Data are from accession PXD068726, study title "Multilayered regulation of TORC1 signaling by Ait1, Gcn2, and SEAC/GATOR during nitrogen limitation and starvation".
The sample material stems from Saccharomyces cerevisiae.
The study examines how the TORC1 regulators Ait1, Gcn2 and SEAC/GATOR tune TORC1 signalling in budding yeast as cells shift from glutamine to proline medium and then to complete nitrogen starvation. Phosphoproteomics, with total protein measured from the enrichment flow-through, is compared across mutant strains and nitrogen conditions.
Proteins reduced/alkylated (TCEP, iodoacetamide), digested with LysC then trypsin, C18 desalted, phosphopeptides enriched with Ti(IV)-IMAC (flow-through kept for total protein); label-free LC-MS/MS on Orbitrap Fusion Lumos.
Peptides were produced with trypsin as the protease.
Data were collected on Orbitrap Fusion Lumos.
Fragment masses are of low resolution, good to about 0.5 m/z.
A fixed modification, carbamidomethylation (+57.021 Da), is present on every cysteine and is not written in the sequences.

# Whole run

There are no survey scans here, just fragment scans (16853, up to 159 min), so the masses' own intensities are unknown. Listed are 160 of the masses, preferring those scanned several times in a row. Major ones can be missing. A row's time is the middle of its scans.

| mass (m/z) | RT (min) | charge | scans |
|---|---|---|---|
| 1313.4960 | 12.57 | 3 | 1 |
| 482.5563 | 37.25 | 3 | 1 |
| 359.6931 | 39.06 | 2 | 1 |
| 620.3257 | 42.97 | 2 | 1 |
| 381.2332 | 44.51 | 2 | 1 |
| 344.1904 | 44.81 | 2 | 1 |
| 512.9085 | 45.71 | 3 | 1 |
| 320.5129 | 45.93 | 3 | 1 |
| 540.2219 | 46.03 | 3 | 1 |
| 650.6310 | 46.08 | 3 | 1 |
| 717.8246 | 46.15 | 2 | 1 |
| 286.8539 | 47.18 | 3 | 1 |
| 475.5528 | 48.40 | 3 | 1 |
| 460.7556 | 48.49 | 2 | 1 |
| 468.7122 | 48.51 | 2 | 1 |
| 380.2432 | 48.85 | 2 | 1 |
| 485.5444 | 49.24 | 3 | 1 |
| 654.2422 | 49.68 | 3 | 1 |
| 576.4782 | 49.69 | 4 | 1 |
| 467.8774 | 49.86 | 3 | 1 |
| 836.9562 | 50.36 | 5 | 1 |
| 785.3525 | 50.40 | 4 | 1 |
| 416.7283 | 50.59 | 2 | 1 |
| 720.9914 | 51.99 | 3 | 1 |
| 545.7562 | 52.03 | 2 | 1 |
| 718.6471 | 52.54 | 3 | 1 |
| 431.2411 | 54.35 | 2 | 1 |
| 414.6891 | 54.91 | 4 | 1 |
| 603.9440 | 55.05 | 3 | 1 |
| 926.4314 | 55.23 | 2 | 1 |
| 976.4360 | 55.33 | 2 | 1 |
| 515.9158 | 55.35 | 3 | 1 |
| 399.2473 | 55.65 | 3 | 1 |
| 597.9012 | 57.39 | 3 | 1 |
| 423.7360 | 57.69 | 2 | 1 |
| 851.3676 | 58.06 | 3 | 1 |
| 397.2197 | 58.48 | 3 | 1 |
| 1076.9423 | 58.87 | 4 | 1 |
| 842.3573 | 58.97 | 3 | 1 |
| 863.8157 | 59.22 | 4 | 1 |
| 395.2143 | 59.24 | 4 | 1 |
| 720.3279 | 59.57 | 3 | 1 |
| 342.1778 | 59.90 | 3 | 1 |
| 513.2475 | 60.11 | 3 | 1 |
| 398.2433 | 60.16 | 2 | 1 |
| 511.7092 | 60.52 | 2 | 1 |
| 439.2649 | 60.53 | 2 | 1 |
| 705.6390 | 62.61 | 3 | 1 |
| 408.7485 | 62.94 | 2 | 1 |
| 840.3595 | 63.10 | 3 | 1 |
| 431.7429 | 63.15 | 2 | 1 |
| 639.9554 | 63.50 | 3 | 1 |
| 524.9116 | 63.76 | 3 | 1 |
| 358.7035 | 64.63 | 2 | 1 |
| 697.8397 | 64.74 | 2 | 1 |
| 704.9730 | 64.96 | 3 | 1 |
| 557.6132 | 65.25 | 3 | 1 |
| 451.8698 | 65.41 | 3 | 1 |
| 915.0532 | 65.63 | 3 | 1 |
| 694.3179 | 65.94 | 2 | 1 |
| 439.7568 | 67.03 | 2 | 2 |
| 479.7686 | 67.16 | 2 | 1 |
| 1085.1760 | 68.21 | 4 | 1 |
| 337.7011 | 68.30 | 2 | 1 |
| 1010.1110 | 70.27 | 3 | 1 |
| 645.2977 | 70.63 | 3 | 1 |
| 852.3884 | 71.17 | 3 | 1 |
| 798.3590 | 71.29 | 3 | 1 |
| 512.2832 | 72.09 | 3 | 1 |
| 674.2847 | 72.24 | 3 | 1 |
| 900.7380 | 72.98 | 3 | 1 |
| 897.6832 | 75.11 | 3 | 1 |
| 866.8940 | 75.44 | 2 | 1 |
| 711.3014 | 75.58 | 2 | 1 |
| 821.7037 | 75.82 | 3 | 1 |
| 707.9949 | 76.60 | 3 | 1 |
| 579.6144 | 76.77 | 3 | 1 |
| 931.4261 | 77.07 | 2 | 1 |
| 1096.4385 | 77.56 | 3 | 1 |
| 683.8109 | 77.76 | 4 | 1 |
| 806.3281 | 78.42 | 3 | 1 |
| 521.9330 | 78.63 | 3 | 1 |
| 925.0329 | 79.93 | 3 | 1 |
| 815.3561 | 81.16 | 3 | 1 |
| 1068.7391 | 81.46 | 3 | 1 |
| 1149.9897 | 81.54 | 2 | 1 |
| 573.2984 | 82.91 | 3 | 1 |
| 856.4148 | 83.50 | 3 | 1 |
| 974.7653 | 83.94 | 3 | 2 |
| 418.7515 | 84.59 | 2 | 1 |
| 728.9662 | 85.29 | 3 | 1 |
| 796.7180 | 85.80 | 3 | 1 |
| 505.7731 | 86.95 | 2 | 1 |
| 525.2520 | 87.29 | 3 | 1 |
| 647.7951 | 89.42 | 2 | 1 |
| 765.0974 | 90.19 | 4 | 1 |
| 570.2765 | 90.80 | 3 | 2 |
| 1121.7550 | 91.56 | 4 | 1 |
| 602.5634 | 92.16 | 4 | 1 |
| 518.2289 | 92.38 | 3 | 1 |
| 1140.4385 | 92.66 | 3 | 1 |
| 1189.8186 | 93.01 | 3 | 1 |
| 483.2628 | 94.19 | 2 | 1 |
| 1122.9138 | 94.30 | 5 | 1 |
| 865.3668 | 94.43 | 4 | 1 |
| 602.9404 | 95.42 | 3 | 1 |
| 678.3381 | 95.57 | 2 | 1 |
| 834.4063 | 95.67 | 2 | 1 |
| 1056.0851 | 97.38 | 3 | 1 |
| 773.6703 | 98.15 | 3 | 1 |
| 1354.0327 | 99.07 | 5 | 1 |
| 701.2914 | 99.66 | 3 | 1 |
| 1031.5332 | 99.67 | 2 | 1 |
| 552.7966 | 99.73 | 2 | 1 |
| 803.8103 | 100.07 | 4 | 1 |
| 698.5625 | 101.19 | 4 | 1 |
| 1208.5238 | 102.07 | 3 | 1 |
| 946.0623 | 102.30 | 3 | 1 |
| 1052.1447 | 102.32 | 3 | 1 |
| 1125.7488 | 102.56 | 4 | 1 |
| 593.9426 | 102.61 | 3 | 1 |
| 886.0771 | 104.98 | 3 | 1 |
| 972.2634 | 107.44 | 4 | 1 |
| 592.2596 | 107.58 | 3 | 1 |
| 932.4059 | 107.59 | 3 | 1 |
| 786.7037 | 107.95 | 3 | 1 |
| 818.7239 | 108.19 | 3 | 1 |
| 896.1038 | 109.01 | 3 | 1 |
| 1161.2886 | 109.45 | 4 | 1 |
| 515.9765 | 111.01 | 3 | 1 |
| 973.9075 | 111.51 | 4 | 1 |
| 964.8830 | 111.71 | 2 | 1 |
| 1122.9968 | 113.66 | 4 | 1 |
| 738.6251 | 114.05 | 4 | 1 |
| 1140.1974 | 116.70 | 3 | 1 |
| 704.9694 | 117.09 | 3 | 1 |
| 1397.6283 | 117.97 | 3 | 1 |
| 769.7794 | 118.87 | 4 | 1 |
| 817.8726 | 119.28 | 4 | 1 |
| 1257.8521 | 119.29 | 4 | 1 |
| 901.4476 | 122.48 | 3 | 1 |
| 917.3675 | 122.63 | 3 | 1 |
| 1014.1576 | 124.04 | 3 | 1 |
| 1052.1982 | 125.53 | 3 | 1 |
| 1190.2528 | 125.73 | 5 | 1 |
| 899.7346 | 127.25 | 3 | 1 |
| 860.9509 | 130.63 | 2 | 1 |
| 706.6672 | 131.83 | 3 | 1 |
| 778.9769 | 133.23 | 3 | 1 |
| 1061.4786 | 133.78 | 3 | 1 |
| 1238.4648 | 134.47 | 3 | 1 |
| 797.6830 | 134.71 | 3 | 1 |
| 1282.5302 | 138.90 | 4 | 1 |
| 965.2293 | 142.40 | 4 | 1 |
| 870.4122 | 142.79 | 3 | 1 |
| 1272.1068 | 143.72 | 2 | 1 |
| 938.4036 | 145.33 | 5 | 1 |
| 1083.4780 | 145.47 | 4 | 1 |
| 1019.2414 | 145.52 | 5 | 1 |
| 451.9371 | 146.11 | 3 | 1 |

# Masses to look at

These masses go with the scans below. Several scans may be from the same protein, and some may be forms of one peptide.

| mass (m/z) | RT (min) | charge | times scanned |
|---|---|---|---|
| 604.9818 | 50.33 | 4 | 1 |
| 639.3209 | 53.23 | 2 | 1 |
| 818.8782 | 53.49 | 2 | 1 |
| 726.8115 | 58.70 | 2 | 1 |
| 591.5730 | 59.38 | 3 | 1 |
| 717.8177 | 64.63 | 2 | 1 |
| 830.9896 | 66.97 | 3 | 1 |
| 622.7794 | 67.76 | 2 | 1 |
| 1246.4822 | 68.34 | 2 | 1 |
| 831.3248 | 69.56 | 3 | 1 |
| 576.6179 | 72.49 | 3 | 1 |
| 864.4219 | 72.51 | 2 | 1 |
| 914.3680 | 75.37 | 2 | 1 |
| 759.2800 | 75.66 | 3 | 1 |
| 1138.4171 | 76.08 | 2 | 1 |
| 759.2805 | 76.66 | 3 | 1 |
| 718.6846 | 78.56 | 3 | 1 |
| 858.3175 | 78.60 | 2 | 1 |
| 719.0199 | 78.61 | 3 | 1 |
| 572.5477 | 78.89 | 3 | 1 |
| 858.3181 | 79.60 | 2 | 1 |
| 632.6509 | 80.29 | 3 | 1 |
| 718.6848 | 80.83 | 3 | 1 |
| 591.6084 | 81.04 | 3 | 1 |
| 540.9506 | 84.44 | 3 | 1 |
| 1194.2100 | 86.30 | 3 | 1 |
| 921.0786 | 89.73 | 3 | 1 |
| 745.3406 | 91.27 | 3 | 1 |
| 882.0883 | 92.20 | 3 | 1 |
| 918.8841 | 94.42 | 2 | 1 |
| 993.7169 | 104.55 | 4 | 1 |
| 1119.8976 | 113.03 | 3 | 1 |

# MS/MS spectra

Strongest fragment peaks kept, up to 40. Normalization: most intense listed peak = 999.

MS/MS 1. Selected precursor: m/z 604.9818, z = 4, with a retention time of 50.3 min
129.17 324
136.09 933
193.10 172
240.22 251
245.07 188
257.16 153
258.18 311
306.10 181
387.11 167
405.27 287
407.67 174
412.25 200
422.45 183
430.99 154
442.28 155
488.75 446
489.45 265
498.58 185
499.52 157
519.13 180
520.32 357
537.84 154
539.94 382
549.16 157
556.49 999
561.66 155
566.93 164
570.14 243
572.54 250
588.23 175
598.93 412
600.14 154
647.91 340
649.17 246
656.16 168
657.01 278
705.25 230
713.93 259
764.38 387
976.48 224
Peptide call: KEFDEDEDDGYDS(ph)NEHHQK
Estimated confidence: near certain, 99%
Identified fragments: imm(Y) = 136.09; y8-H3PO4++ = 488.75; y10-H3PO4++ = 598.93; b6 = 764.38; b4 = 520.32; y10++ = 647.91; y1-H2O = 129.17; b2 = 258.18; b3 = 405.27; y12-H3PO4++ = 713.93; b2-H2O = 240.22; y11++ = 705.25; y8-H3PO4 = 976.48; y3 = 412.25; y8++ = 537.84; y2-H2O = 257.16

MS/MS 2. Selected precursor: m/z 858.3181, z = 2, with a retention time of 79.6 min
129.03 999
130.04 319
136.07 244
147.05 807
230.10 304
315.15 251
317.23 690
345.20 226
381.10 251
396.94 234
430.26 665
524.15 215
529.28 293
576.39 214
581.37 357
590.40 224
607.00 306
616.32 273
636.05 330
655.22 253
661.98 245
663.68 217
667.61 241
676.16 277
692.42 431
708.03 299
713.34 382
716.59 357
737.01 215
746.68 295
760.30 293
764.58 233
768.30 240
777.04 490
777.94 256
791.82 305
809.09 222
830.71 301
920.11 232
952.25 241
Peptide call: KTDDS(ph)DS(ph)DM(ox)DIGIK
Estimated confidence: very likely, 95%
Identified fragments: y1-H2O = 129.03; y1 = 147.05; y3 or a3 = 317.23; y4 = 430.26; y6 = 692.42; b2 = 230.10; b5-H3PO4 = 529.28; b3 = 345.20

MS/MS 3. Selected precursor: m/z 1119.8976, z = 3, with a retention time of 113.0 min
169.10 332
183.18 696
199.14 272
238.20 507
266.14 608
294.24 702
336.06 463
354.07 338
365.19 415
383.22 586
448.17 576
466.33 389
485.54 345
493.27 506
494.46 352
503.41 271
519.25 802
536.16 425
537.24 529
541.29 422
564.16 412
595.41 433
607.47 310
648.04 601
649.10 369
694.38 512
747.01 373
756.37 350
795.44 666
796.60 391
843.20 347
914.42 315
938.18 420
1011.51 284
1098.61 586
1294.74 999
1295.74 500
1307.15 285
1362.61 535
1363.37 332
Peptide call: ATT(ph)PIAPGVESASQSISSTPTPVSTDTPLHTVK
Estimated confidence: likely, 65%
Competing matches: AT(ph)TPIAPGVESASQSISSTPTPVSTDTPLHTVK [long shot, 15%]
Identified fragments under the best match: y12 = 1294.74; y7 = 795.44; y12++ = 648.04; y10 = 1098.61; y27++ = 1362.61; b6-H3PO4 = 537.24; y6 = 694.38; y12 iso1 = 1295.74; b3-H2O = 336.06; b5 = 564.16; y7 iso1 = 796.60; b16-H3PO4++ or y14++ = 747.01; b3 = 354.07; y9 = 1011.51

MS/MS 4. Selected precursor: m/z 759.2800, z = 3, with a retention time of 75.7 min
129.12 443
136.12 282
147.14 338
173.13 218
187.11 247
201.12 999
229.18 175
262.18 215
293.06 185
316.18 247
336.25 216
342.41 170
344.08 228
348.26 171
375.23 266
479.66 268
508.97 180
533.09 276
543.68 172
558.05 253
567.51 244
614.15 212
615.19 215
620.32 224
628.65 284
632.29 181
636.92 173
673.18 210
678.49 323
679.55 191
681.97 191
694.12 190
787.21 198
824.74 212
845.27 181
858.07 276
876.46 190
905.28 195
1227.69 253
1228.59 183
Peptide call: VEDAEY(ph)ESS(ph)DDEDEKLDK
Estimated confidence: long shot, 35%
Competing matches: VEDAEYES(ph)S(ph)DDEDEKLDK [long shot, 30%]; VEDAEY(ph)ES(ph)SDDEDEKLDK [long shot, 30%]
Identified fragments under the best match: a2 = 201.12; y1-H2O = 129.12; y1 = 147.14; y3 = 375.23; a3 = 316.18; b3 = 344.08; y2 = 262.18; b6 = 787.21; y7 = 876.46; y5 = 632.29; b2 = 229.18

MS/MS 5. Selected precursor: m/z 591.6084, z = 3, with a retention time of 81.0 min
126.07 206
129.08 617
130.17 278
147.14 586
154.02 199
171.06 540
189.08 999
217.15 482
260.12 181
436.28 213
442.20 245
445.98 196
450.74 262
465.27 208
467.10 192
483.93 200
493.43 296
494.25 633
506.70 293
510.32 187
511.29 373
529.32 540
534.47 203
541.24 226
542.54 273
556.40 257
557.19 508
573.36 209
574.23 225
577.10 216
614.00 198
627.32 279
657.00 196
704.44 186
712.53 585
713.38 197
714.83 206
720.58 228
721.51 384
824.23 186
Peptide call: SEQSNKEEDVSS(ph)LIK
Estimated confidence: likely, 75%
Competing matches: SEQSNKEEDVS(ph)SLIK [long shot, 20%]
Identified fragments under the best match: a2 = 189.08; y1-H2O = 129.08; y1 = 147.14; y5-H3PO4 = 529.32; b2 = 217.15; y5 = 627.32; y4-H3PO4 or y11-H2O+++ = 442.20; b10++ = 574.23; y12++ = 714.83; b8++ = 467.10; y2 = 260.12

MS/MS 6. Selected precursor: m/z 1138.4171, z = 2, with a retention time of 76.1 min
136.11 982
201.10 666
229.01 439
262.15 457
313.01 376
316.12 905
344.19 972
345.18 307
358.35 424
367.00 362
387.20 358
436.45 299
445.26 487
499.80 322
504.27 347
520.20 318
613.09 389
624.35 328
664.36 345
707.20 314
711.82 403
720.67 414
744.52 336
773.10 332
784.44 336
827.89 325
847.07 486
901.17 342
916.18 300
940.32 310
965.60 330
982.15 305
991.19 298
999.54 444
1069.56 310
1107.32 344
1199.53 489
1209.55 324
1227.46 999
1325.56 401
Peptide call: VEDAEYES(ph)S(ph)DDEDEKLDK
Estimated confidence: toss-up, 40%
Competing matches: VEDAEY(ph)ESS(ph)DDEDEKLDK [long shot, 35%]; VEDAEY(ph)ES(ph)SDDEDEKLDK [long shot, 15%]
Identified fragments under the best match: imm(Y) = 136.11; b3 = 344.19; a3 = 316.12; a2 = 201.10; y2 = 262.15; b2 = 229.01; y11++ = 720.67; b6 = 707.20; y8 = 991.19

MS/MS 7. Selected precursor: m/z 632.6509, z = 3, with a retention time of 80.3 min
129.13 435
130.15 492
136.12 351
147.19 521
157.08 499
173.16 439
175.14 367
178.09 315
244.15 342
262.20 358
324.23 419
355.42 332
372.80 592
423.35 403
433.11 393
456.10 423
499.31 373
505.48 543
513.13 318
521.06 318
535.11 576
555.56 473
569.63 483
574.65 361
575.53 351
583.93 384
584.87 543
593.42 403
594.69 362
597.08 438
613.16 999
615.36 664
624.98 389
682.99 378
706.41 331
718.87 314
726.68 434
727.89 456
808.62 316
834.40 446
Peptide call: KQINLESTTGLNGS(ph)PTR
Estimated confidence: very likely, 90%
Competing matches: KQINLESTTGLNGSPT(ph)R [long shot, 5%]
Identified fragments under the best match: y6-H3PO4 = 613.16; y3 = 372.80; y5 = 597.08; b2++ = 129.13; b11++ = 593.42; y1 = 175.14

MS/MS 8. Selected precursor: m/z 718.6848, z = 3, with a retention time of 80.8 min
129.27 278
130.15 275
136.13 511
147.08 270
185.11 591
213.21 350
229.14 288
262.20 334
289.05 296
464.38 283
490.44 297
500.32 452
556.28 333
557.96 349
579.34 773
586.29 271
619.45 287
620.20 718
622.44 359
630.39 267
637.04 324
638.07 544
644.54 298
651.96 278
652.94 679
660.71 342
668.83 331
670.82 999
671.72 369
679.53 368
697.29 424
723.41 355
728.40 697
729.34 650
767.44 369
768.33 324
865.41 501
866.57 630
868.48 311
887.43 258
Peptide call: SSSSRNS(ph)VSAAATTSTPPLPR
Estimated confidence: long shot, 20%
Competing matches: S(ph)SSSRNSVSAAATTSTPPLPR [long shot, 20%]; SS(ph)SSRNSVSAAATTSTPPLPR [long shot, 20%]; SSSS(ph)RNSVSAAATTSTPPLPR [long shot, 15%]
Identified fragments under the best match: y5 = 579.34; y7 = 767.44; b11++ = 557.96; b3 = 262.20; y11++ = 556.28; y8 = 868.48; b6 = 619.45; y4-H2O = 464.38; a2 = 147.08

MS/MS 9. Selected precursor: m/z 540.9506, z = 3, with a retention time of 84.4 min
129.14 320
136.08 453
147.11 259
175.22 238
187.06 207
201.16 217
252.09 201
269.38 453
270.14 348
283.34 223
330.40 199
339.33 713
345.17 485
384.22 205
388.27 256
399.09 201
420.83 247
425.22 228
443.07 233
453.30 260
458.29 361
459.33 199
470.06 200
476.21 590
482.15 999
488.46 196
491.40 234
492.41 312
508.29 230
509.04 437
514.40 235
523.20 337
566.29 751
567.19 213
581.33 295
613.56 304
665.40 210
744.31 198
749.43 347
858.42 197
Peptide call: LRNS(ph)LVNGNDIVAR
Estimated confidence: near certain, 99%
Identified fragments: b5-H3PO4 = 566.29; b9-H3PO4++ = 476.21; y3 = 345.17; b2++ = 136.08; y4 = 458.29; b4-H3PO4 = 453.30; y8-H2O++ = 420.83; y1 = 175.22; prec-H3PO4+++ = 508.29; b5-H3PO4 iso1 = 567.19; b6-H3PO4 = 665.40; b3 = 384.22; b2-H2O = 252.09; y7 = 744.31; y8 = 858.42

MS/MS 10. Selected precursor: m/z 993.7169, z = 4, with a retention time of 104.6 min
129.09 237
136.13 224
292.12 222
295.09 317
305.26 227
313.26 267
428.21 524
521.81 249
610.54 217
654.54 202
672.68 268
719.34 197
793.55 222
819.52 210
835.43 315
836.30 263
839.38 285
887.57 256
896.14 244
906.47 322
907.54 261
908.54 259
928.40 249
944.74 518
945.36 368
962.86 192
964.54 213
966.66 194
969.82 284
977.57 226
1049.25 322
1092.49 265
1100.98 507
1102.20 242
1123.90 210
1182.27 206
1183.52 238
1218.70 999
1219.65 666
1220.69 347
Peptide call: no peptide assigned

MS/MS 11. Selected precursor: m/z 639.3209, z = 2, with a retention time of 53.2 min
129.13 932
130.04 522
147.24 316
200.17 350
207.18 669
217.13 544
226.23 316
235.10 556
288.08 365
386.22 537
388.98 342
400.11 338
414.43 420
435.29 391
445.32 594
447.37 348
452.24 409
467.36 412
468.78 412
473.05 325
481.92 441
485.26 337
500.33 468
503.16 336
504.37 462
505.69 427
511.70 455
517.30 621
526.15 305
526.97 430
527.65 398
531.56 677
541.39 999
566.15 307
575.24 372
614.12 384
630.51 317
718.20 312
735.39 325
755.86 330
Peptide call: FSANNNLNQQK
Estimated confidence: near certain, 99%
Identified fragments: y1-H2O = 129.13; a2 = 207.18; y4 = 517.30; b2 = 235.10; b2-H2O = 217.13; y1 = 147.24

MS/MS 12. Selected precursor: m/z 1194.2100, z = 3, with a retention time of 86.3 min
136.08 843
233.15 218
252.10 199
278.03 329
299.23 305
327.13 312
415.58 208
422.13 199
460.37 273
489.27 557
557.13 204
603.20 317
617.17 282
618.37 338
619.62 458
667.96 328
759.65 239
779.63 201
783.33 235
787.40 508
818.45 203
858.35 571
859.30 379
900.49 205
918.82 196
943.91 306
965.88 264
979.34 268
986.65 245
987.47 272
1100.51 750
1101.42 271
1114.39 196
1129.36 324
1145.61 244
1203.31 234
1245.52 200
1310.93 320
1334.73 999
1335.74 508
Peptide call: YNNTGSYYYYNNNNNSSVNPHNQAGLQSINR
Estimated confidence: very likely, 90%
Identified fragments: y12 = 1334.73; imm(Y) = 136.08; y10 = 1100.51; y8 = 858.35; y4 = 489.27; y7 = 787.40; y12 iso1 = 1335.74; y8 iso1 = 859.30; b2 = 278.03; y12++ = 667.96; y5 = 617.17; y10 iso1 = 1101.42; y9 = 986.65; b7-NH3 = 783.33; y17++ = 918.82

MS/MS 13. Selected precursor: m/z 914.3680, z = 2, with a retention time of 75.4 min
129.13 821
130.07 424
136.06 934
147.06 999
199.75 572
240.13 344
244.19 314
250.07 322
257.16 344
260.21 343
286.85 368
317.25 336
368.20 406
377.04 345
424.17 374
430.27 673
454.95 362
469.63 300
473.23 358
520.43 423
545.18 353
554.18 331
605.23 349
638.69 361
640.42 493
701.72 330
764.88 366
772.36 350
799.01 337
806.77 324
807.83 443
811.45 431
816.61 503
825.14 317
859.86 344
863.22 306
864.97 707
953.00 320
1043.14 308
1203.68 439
Peptide call: KKTDDS(ph)DS(ph)DMDIGIK
Estimated confidence: likely, 75%
Competing matches: KKT(ph)DDSDS(ph)DMDIGIK [long shot, 20%]
Identified fragments under the best match: y1 = 147.06; y4 = 430.27; b4 = 473.23; y5 = 545.18; b7-H3PO4 = 772.36; b2-NH3 = 240.13; b2 = 257.16; y2 = 260.21; y3 = 317.25

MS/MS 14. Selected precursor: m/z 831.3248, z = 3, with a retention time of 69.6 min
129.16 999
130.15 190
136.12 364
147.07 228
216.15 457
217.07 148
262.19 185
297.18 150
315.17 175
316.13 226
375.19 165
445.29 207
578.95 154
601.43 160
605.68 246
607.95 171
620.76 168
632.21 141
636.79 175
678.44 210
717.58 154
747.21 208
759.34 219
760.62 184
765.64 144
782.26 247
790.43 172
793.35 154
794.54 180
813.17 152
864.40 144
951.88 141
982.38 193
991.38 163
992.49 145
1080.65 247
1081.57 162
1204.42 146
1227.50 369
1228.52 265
Peptide call: SKVEDAEYES(ph)S(ph)DDEDEKLDK picked at isotope +1
Estimated confidence: toss-up, 40%
Competing matches: SKVEDAEY(ph)ESS(ph)DDEDEKLDK picked at isotope +1 [long shot, 30%]; SKVEDAEY(ph)ES(ph)SDDEDEKLDK picked at isotope +1 [long shot, 25%]
Identified fragments under the best match: y1-H2O = 129.16; b2 = 216.15; imm(Y) = 136.12; b19+++ = 782.26; y1 = 147.07; b7 = 759.34; y2 = 262.19; b3 = 315.17; y3 = 375.19; y8 = 991.38; b3-H2O = 297.18; y5 = 632.21

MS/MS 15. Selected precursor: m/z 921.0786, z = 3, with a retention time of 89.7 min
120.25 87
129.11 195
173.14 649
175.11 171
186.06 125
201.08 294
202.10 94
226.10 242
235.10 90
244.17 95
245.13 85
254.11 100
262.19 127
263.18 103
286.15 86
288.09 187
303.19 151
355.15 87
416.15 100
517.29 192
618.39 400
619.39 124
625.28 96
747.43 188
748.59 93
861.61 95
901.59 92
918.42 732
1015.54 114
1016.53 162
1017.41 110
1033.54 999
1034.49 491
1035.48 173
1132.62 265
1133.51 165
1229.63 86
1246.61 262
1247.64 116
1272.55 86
Peptide call: SLSPKES(ph)NSNEDFNVDGNETTLQR
Estimated confidence: toss-up, 50%
Competing matches: SLS(ph)PKESNSNEDFNVDGNETTLQR [long shot, 30%]; SLSPKESNS(ph)NEDFNVDGNETTLQR [long shot, 20%]
Identified fragments under the best match: y9 = 1033.54; y8 = 918.42; a2 = 173.14; y9 iso1 = 1034.49; y5 = 618.39; b2 = 201.08; y10 = 1132.62; y11 = 1246.61; y4 = 517.29; y6 = 747.43; b3 = 288.09; y1 = 175.11; y10 iso1 = 1133.51; y9-NH3 = 1016.53; y2 = 303.19; y5 iso1 = 619.39; y11 iso1 = 1247.64; y9-H2O = 1015.54; y9-NH3 iso1 = 1017.41; y3 = 416.15; b6-NH3 = 625.28; y6 iso1 = 748.59; y2-NH3 = 286.15; y11-NH3 = 1229.63

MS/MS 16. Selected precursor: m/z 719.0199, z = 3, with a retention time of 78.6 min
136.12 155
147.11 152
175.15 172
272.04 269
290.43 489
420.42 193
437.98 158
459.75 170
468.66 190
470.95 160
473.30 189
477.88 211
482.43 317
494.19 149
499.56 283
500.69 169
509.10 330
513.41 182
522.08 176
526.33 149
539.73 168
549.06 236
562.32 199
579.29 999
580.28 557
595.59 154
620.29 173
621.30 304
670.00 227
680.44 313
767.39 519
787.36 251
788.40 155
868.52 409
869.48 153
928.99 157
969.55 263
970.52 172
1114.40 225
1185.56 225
Peptide call: S(ph)SSSRNSVSAAATTSTPPLPR picked at isotope +1
Estimated confidence: long shot, 25%
Competing matches: SS(ph)SSRNSVSAAATTSTPPLPR picked at isotope +1 [long shot, 20%]; SSSSRNS(ph)VSAAATTSTPPLPR picked at isotope +1 [long shot, 15%]; SSSS(ph)RNSVSAAATTSTPPLPR picked at isotope +1 [long shot, 15%]
Identified fragments under the best match: y5 = 579.29; y7 = 767.39; y5++ = 290.43; y8 = 868.52; b11-H3PO4++ = 509.10; y4 = 482.43; y6 = 680.44; y2 = 272.04; y9 = 969.55; b8-H3PO4 = 787.36; b11 = 1114.40; b12 = 1185.56; y5-NH3 = 562.32; b10-H3PO4++ = 473.30; b10-H2O++ = 513.41; b10++ = 522.08; y9 iso1 = 970.52; y1 = 175.15; b9-H3PO4++ = 437.98; y8 iso1 = 869.48

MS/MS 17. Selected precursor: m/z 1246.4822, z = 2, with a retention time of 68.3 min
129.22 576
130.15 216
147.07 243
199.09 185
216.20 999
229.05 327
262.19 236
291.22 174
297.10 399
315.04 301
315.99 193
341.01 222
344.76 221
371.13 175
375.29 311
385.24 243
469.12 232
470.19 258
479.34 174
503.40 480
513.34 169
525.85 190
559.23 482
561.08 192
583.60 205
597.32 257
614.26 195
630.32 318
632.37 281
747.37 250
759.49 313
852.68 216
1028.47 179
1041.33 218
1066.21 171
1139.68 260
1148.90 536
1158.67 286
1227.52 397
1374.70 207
Peptide call: SKVEDAEYES(ph)S(ph)DDEDEKLDK picked at isotope +1
Estimated confidence: toss-up, 40%
Competing matches: SKVEDAEY(ph)ESS(ph)DDEDEKLDK picked at isotope +1 [long shot, 30%]; SKVEDAEY(ph)ES(ph)SDDEDEKLDK picked at isotope +1 [long shot, 25%]
Identified fragments under the best match: b2 = 216.20; y1-H2O = 129.22; b5 = 559.23; y4 = 503.40; b3-H2O = 297.10; b6 = 630.32; b7 or b13-H3PO4++ = 759.49; y3 = 375.29; b3 = 315.04; y5 = 632.37; y6 = 747.37; y1 = 147.07; y2 = 262.19; y5-H2O = 614.26; b10-H3PO4++ = 561.08; b2-NH3 = 199.09

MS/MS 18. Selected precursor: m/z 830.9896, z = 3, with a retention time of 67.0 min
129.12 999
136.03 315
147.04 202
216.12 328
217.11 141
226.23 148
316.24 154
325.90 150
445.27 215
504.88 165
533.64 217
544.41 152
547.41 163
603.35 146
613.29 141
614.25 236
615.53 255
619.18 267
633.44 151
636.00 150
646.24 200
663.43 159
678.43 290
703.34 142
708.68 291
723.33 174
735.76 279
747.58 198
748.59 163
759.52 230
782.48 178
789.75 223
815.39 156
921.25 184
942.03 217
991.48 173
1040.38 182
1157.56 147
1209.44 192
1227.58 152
Peptide call: SKVEDAEYES(ph)S(ph)DDEDEKLDK
Estimated confidence: toss-up, 40%
Competing matches: SKVEDAEY(ph)ES(ph)SDDEDEKLDK [long shot, 20%]; SKVEDAEY(ph)ESS(ph)DDEDEKLDK [long shot, 20%]
Identified fragments under the best match: y1-H2O = 129.12; b2 = 216.12; imm(Y) = 136.03; y1 = 147.04; y6 = 747.58; b19+++ = 782.48; y8 = 991.48; b6-NH3 = 613.29

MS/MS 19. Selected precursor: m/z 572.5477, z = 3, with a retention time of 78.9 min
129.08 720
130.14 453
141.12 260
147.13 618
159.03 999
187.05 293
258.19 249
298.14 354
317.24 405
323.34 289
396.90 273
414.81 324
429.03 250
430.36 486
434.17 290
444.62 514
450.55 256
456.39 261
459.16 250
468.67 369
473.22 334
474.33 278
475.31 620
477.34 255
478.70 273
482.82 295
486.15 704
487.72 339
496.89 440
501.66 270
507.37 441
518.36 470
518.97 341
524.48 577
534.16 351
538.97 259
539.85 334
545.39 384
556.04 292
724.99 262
Peptide call: KT(ph)DDSDS(ph)DM(ox)DIGIK
Estimated confidence: toss-up, 45%
Competing matches: KTDDS(ph)DS(ph)DM(ox)DIGIK [toss-up, 40%]; KT(ph)DDS(ph)DSDM(ox)DIGIK [long shot, 15%]
Identified fragments under the best match: y1-H2O = 129.08; y1 = 147.13; y4 = 430.36; y3 = 317.24; y5 = 545.39; y8++ = 487.72; prec-H3PO4+++ = 539.85; y8-H2O++ = 478.70

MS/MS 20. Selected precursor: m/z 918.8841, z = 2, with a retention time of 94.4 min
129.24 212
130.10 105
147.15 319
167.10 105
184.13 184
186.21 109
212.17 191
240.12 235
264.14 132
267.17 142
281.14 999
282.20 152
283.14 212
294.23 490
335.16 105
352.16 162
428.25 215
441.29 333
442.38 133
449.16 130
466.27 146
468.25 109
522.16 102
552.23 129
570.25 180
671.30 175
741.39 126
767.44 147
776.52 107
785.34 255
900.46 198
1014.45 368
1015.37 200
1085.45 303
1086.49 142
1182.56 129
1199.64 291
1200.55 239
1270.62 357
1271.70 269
Peptide call: STS(ph)PNANANDNTEFFK
Estimated confidence: likely, 70%
Competing matches: ST(ph)SPNANANDNTEFFK [long shot, 15%]; S(ph)TSPNANANDNTEFFK [long shot, 10%]
Identified fragments under the best match: y2 = 294.23; y8 = 1014.45; y11 = 1270.62; y3 = 441.29; y1 = 147.15; y9 = 1085.45; y10 = 1199.64; y11 iso1 = 1271.70; y6 = 785.34; y10 iso1 = 1200.55; y8 iso1 = 1015.37; y7 = 900.46; y4 = 570.25; y5 = 671.30; y6-H2O = 767.44; y9 iso1 = 1086.49; y3 iso1 = 442.38; y4-H2O = 552.23; y10-NH3 = 1182.56; y13++ = 741.39

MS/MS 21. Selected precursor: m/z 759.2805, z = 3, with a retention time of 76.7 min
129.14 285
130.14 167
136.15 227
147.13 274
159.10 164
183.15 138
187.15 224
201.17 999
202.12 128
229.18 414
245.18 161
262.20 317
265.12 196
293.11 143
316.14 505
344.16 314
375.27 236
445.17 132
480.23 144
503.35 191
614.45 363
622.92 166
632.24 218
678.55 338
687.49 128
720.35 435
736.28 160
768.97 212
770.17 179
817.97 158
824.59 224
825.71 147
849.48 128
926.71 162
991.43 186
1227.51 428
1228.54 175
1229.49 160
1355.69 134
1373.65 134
Peptide call: VEDAEYES(ph)S(ph)DDEDEKLDK
Estimated confidence: very likely, 85%
Competing matches: VEDAEY(ph)ES(ph)SDDEDEKLDK [long shot, 5%]; VEDAEY(ph)ESS(ph)DDEDEKLDK [long shot, 5%]
Identified fragments under the best match: a2 = 201.17; a3 = 316.14; y17-H2O+++ or y11++ = 720.35; b2 = 229.18; y2 = 262.20; b3 = 344.16; y1-H2O = 129.14; y1 = 147.13; y3 = 375.27; imm(Y) = 136.15; y5 = 632.24; y4 = 503.35; y8 = 991.43; y2-NH3 = 245.18; y12-H3PO4++ = 736.28; y13-H3PO4++ = 817.97

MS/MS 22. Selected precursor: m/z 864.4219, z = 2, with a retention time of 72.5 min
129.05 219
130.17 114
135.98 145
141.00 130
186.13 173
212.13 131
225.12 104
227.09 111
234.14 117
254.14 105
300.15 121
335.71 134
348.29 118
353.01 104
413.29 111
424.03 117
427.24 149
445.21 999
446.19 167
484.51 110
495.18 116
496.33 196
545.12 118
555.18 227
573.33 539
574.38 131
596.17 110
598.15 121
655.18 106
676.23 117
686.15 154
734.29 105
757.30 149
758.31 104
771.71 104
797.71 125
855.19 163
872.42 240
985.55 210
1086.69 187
Peptide call: ANS(ph)STTTLDAIKPNSK
Estimated confidence: toss-up, 60%
Competing matches: ANSS(ph)TTTLDAIKPNSK [long shot, 20%]; ANSST(ph)TTLDAIKPNSK [long shot, 10%]; ANSSTT(ph)TLDAIKPNSK [long shot, 10%]
Identified fragments under the best match: y4 = 445.21; y5 = 573.33; y8 = 872.42; y1-H2O = 129.05; y9 = 985.55; y10 = 1086.69; b2 = 186.13; y4 iso1 = 446.19; y4-H2O = 427.24; y7 = 757.30; y5 iso1 = 574.38; y3 = 348.29; y2 = 234.14; b3 = 353.01

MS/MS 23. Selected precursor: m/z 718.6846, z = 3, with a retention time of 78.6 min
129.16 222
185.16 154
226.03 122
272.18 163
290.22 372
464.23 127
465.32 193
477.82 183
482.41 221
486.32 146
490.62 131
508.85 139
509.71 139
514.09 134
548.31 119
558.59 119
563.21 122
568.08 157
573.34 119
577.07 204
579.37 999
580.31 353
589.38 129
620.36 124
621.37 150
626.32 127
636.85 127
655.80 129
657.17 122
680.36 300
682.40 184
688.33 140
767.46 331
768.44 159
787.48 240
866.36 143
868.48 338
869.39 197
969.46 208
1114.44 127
Peptide call: S(ph)SSSRNSVSAAATTSTPPLPR
Estimated confidence: long shot, 35%
Competing matches: SS(ph)SSRNSVSAAATTSTPPLPR [long shot, 20%]; SSSS(ph)RNSVSAAATTSTPPLPR [long shot, 15%]; SSS(ph)SRNSVSAAATTSTPPLPR [long shot, 15%]
Identified fragments under the best match: y5 = 579.37; y5++ = 290.22; y5 iso1 = 580.31; y8 = 868.48; y7 = 767.46; y6 = 680.36; y4 = 482.41; y9 = 969.46; y8 iso1 = 869.39; y4-NH3 = 465.32; y2 = 272.18; y7 iso1 = 768.44; b5-NH3 = 568.08; b7-H3PO4 = 688.33; b11-H3PO4++ = 508.85; b11 = 1114.44; y4-H2O = 464.23; y13-H2O++ = 626.32

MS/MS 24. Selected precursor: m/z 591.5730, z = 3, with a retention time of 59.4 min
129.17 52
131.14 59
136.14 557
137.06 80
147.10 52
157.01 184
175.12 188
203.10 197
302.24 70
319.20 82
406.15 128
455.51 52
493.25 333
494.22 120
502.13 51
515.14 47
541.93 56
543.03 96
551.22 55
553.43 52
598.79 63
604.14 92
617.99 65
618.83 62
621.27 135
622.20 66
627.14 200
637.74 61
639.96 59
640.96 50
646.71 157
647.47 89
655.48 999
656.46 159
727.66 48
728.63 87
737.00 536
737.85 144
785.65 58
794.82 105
Peptide call: SDYGGS(ph)RDSFQSSGSR
Estimated confidence: toss-up, 55%
Competing matches: SDYGGSRDS(ph)FQSSGSR [toss-up, 45%]
Identified fragments under the best match: y13-H3PO4++ = 655.48; imm(Y) = 136.14; y14-H3PO4++ = 737.00; y5 = 493.25; y12-H3PO4++ = 627.14; b2 = 203.10; y1 = 175.12; y6 = 621.27; y4 = 406.15; y5 iso1 = 494.22; y15-H3PO4++ = 794.82; y3 = 319.20; y6 iso1 = 622.20

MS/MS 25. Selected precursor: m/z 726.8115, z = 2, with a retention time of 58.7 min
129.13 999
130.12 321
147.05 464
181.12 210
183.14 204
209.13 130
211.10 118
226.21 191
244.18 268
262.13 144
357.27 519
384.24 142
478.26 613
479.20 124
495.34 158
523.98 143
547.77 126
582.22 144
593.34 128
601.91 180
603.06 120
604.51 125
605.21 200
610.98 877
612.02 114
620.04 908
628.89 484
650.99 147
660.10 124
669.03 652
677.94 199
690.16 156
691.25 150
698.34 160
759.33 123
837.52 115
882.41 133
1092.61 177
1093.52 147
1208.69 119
Peptide call: KDGT(ph)SSVSSS(ph)PIK
Estimated confidence: long shot, 25%
Competing matches: KDGTS(ph)SVSSS(ph)PIK [long shot, 20%]; KDGTSS(ph)VSSS(ph)PIK [long shot, 20%]; KDGTSSVSS(ph)S(ph)PIK [long shot, 10%]
Identified fragments under the best match: y1-H2O = 129.13; y3 = 357.27; y1 = 147.05; b2 = 244.18; y11++ = 605.21; prec-H3PO4++ = 677.94; b2-H2O = 226.21; y6 = 698.34; b4-H3PO4 = 384.24; y5-H2O = 593.34

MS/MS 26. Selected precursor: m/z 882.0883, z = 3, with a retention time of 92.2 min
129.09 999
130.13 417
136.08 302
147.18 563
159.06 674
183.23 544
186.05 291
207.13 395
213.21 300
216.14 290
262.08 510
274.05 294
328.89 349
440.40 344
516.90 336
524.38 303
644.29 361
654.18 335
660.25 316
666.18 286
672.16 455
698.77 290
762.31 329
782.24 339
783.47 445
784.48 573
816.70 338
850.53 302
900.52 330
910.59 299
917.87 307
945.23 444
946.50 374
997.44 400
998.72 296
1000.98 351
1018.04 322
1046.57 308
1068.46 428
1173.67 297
Peptide call: KAEETISWLDSNTTASKEEFDDK
Estimated confidence: near certain, 99%
Identified fragments: y1-H2O = 129.09; imm(W) = 159.06; y1 = 147.18; y2 = 262.08; b6 = 672.16; b8 = 945.23; y9 = 1068.46; y8 = 997.44; y6 = 782.24; y4 = 524.38; y15++ = 850.53; y7 = 910.59; b10 = 1173.67

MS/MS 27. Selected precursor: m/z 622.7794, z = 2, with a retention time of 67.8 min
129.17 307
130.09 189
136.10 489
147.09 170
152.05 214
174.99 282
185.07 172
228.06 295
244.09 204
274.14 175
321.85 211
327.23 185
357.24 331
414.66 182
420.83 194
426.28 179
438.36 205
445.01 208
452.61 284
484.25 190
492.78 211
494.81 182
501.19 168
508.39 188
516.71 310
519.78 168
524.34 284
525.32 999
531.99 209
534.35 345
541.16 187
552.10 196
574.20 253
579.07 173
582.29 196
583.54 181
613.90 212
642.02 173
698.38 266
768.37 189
Peptide call: DGTSSVSSS(ph)PIK
Estimated confidence: very likely, 85%
Competing matches: DGTSSVS(ph)SSPIK [long shot, 5%]
Identified fragments under the best match: y3 = 357.24; y11-H3PO4++ = 516.71; y1-H2O = 129.17; y4 = 524.34; y6 = 698.38; prec-H2O++ = 613.90; y4-H3PO4 = 426.28; b3 = 274.14; y1 = 147.09

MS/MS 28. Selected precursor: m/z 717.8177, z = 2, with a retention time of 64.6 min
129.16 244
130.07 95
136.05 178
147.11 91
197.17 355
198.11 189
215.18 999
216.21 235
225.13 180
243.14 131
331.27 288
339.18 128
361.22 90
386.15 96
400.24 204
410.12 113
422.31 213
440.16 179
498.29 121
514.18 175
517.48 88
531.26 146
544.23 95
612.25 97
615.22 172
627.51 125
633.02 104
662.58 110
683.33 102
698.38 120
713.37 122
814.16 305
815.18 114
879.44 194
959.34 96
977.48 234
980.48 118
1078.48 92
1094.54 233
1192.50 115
Peptide call: EINTYTTNS(ph)PSK
Estimated confidence: very likely, 95%
Identified fragments: a2 = 215.18; y7 = 814.16; y3 = 331.27; y1-H2O = 129.16; y8 = 977.48; y10-H3PO4 = 1094.54; y4-H3PO4 = 400.24; y8-H3PO4 = 879.44; b2-H2O = 225.13; imm(Y) = 136.05; b2 = 243.14; b3-H2O = 339.18; y6 = 713.37; y4 = 498.29; y9-H3PO4 = 980.48; y10 = 1192.50; y7 iso1 = 815.18; y5 = 612.25; y9 = 1078.48; y1 = 147.11

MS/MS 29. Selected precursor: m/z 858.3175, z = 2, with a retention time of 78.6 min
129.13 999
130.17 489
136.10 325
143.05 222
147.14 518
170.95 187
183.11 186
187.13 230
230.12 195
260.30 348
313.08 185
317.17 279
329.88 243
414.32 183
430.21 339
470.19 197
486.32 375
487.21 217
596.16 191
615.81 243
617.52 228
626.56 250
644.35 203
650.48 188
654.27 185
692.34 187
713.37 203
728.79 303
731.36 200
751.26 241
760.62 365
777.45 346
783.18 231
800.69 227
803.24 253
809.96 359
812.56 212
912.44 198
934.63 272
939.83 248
Same precursor as scan 2. Recurring here: scan 2's b2, y1, y4 and y6.
Peptide call: KTDDS(ph)DS(ph)DM(ox)DIGIK
Estimated confidence: likely, 80%
Competing matches: KT(ph)DDSDS(ph)DM(ox)DIGIK [long shot, 15%]
Identified fragments under the best match: y1-H2O = 129.13; y1 = 147.14; y2 = 260.30; y4 = 430.21; b12++ = 728.79; y3 or a3 = 317.17; b6-H3PO4 = 644.35; b2 = 230.12; y6 = 692.34

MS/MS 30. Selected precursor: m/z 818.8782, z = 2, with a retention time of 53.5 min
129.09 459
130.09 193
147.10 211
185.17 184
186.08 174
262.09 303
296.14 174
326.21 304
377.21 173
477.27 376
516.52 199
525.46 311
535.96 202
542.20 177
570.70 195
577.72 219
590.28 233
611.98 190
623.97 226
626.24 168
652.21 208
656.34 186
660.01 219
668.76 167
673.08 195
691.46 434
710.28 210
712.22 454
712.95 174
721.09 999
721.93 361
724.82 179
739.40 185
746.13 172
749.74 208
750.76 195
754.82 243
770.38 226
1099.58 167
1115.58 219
Peptide call: GT(ph)GKS(ph)NKITITNDK
Estimated confidence: likely, 75%
Competing matches: GT(ph)GKSNKIT(ph)ITNDK [long shot, 15%]
Identified fragments under the best match: y1-H2O = 129.09; y6 = 691.46; y4 = 477.27; b4-H3PO4 = 326.21; y2 = 262.09; y5 = 590.28; prec-H3PO4++ = 770.38; y10-H3PO4 = 1115.58; y1 = 147.10; b3 = 296.14

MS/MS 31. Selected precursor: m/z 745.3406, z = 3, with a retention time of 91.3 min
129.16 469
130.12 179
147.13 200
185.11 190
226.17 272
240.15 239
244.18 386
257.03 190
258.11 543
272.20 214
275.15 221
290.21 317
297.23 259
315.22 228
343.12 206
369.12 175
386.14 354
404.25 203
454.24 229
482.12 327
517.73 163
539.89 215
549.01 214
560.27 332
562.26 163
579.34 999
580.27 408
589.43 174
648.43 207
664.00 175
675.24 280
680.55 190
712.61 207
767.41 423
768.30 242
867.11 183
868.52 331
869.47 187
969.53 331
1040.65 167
Peptide call: SSS(ph)S(ph)RNSVSAAATTSTPPLPR
Estimated confidence: long shot, 15%
Competing matches: S(ph)SSS(ph)RNSVSAAATTSTPPLPR [long shot, 15%]; S(ph)S(ph)SSRNSVSAAATTSTPPLPR [long shot, 15%]; SS(ph)SS(ph)RNSVSAAATTSTPPLPR [long shot, 10%]
Identified fragments under the best match: y5 = 579.34; y7 = 767.41; y5 iso1 = 580.27; b3-H3PO4 = 244.18; y8 = 868.52; y9 = 969.53; y4 = 482.12; y5++ = 290.21; b13-NH3++ or b13-H2O++ = 675.24; b11-H3PO4++ = 549.01; y2 = 272.20; prec-H3PO4+++ = 712.61; a2 = 147.13; y6 = 680.55; y8 iso1 = 869.47; y10 = 1040.65; b10++ or y5-NH3 = 562.26

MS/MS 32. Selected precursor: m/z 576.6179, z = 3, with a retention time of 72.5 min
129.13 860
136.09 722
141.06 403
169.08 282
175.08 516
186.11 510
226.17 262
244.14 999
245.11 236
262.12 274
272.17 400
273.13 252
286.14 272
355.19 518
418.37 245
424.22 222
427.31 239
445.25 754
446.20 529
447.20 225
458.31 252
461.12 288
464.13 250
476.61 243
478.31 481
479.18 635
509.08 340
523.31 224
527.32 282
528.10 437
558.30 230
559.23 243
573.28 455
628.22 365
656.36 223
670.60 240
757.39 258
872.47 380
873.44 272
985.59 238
Peptide call: ANSS(ph)TTTLDAIKPNSK
Estimated confidence: toss-up, 45%
Competing matches: ANSST(ph)TTLDAIKPNSK [long shot, 20%]; ANS(ph)STTTLDAIKPNSK [long shot, 10%]; ANSSTT(ph)TLDAIKPNSK [long shot, 10%]
Identified fragments under the best match: y1-H2O = 129.13; y4 = 445.25; b2 = 186.11; y5 = 573.28; y8 = 872.47; b2-NH3 = 169.08; y8 iso1 = 873.44; y7 = 757.39; y4-H2O = 427.31; y9 = 985.59

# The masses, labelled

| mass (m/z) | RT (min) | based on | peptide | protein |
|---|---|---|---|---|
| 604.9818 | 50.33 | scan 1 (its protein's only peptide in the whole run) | KEFDEDEDDGYDS(ph)NEHHQK | SIW14 (rests on one peptide) |
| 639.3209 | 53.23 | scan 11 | FSANNNLNQQK | YBL081W |
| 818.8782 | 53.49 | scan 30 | GT(ph)GKS(ph)NKITITNDK (site uncertain) | SSA1 (or a close relative) |
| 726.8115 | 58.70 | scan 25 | KDGT(ph)SSVSSS(ph)PIK (only a guess) | SWI5, if the peptide is right |
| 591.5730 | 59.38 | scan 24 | SDYGGS(ph)RDSFQSSGSR (site uncertain) | GTS1 |
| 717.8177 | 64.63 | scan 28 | EINTYTTNS(ph)PSK | SWI5 |
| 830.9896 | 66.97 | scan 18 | SKVEDAEYES(ph)S(ph)DDEDEKLDK (site uncertain) | RRP5 |
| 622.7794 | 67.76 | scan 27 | DGTSSVSSS(ph)PIK (site uncertain) | SWI5 |
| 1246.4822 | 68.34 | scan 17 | SKVEDAEYES(ph)S(ph)DDEDEKLDK picked at isotope +1 (site uncertain) | RRP5 |
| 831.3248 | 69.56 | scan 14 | SKVEDAEYES(ph)S(ph)DDEDEKLDK picked at isotope +1 (site uncertain) | RRP5 |
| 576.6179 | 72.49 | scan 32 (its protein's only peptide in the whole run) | ANSS(ph)TTTLDAIKPNSK (site uncertain) | YHR097C (rests on one peptide) |
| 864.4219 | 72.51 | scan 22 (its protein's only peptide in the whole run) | ANS(ph)STTTLDAIKPNSK (site uncertain) | YHR097C (rests on one peptide) |
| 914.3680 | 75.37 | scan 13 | KKTDDS(ph)DS(ph)DMDIGIK (site uncertain) | ESF1 |
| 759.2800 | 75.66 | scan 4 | VEDAEY(ph)ESS(ph)DDEDEKLDK (site uncertain) | RRP5 |
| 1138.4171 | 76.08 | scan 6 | VEDAEYES(ph)S(ph)DDEDEKLDK (site uncertain) | RRP5 |
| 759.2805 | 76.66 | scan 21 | VEDAEYES(ph)S(ph)DDEDEKLDK (site uncertain) | RRP5 |
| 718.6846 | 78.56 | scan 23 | S(ph)SSSRNSVSAAATTSTPPLPR (site uncertain) | GTS1 |
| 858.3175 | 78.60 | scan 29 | KTDDS(ph)DS(ph)DM(ox)DIGIK (site uncertain) | ESF1 |
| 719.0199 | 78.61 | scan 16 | S(ph)SSSRNSVSAAATTSTPPLPR picked at isotope +1 (only a guess) | GTS1, if the peptide is right |
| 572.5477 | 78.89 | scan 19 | KT(ph)DDSDS(ph)DM(ox)DIGIK (site uncertain) | ESF1 |
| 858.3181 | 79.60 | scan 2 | KTDDS(ph)DS(ph)DM(ox)DIGIK | ESF1 |
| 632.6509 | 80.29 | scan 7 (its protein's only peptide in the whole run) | KQINLESTTGLNGS(ph)PTR (site uncertain) | SFI1 (rests on one peptide) |
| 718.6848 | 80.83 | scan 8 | SSSSRNS(ph)VSAAATTSTPPLPR (only a guess) | GTS1, if the peptide is right |
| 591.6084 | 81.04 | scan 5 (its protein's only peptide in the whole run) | SEQSNKEEDVSS(ph)LIK (site uncertain) | VPS9 (rests on one peptide) |
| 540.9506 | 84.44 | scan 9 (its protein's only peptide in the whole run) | LRNS(ph)LVNGNDIVAR | SHE1 (rests on one peptide) |
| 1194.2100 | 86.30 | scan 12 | YNNTGSYYYYNNNNNSSVNPHNQAGLQSINR | YBL081W |
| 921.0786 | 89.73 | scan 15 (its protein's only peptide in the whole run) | SLSPKES(ph)NSNEDFNVDGNETTLQR (site uncertain) | YMR253C (rests on one peptide) |
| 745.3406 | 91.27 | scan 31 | SSS(ph)S(ph)RNSVSAAATTSTPPLPR (only a guess) | GTS1, if the peptide is right |
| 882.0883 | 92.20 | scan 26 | KAEETISWLDSNTTASKEEFDDK | SSA1 |
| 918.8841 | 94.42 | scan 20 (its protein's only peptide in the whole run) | STS(ph)PNANANDNTEFFK (site uncertain) | GDE1 (rests on one peptide) |
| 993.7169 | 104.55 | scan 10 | no label | - |
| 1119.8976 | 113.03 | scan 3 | ATT(ph)PIAPGVESASQSISSTPTPVSTDTPLHTVK (uncertain) | NOT5, if the peptide is right |

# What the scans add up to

- Scans 2, 13, 19 and 29: 2 peptides of Pre-rRNA-processing protein ESF1 (ESF1, Q06344). These scans cover residues 218-232 of its 628 residues.
- Scans 4, 6, 14, 17, 18 and 21: 2 peptides of rRNA biogenesis protein RRP5 (RRP5, Q05022). These scans cover residues 178-197 of its 1729 residues.
- Scans 11 and 12: 2 peptides of Uncharacterized protein YBL081W (YBL081W, P38180). These scans cover residues 58-88 and 118-128 of its 368 residues.
- Scans 23 and 24: 2 peptides of Protein GTS1 (GTS1, P40956). These scans cover residues 179-194 and 234-254 of its 396 residues. Scans 8, 16 and 31 may belong here too.
- Scans 26 and 30: 2 peptides of Heat shock protein SSA1 (SSA1, P10591). These scans cover residues 491-504 and 568-590 of its 642 residues. 1 of the peptides could also come from a close relative.
- Scans 27 and 28: 2 peptides of Transcriptional factor SWI5 (SWI5, P08153). These scans cover residues 514-525 and 656-667 of its 709 residues. Scan 25 may belong here too.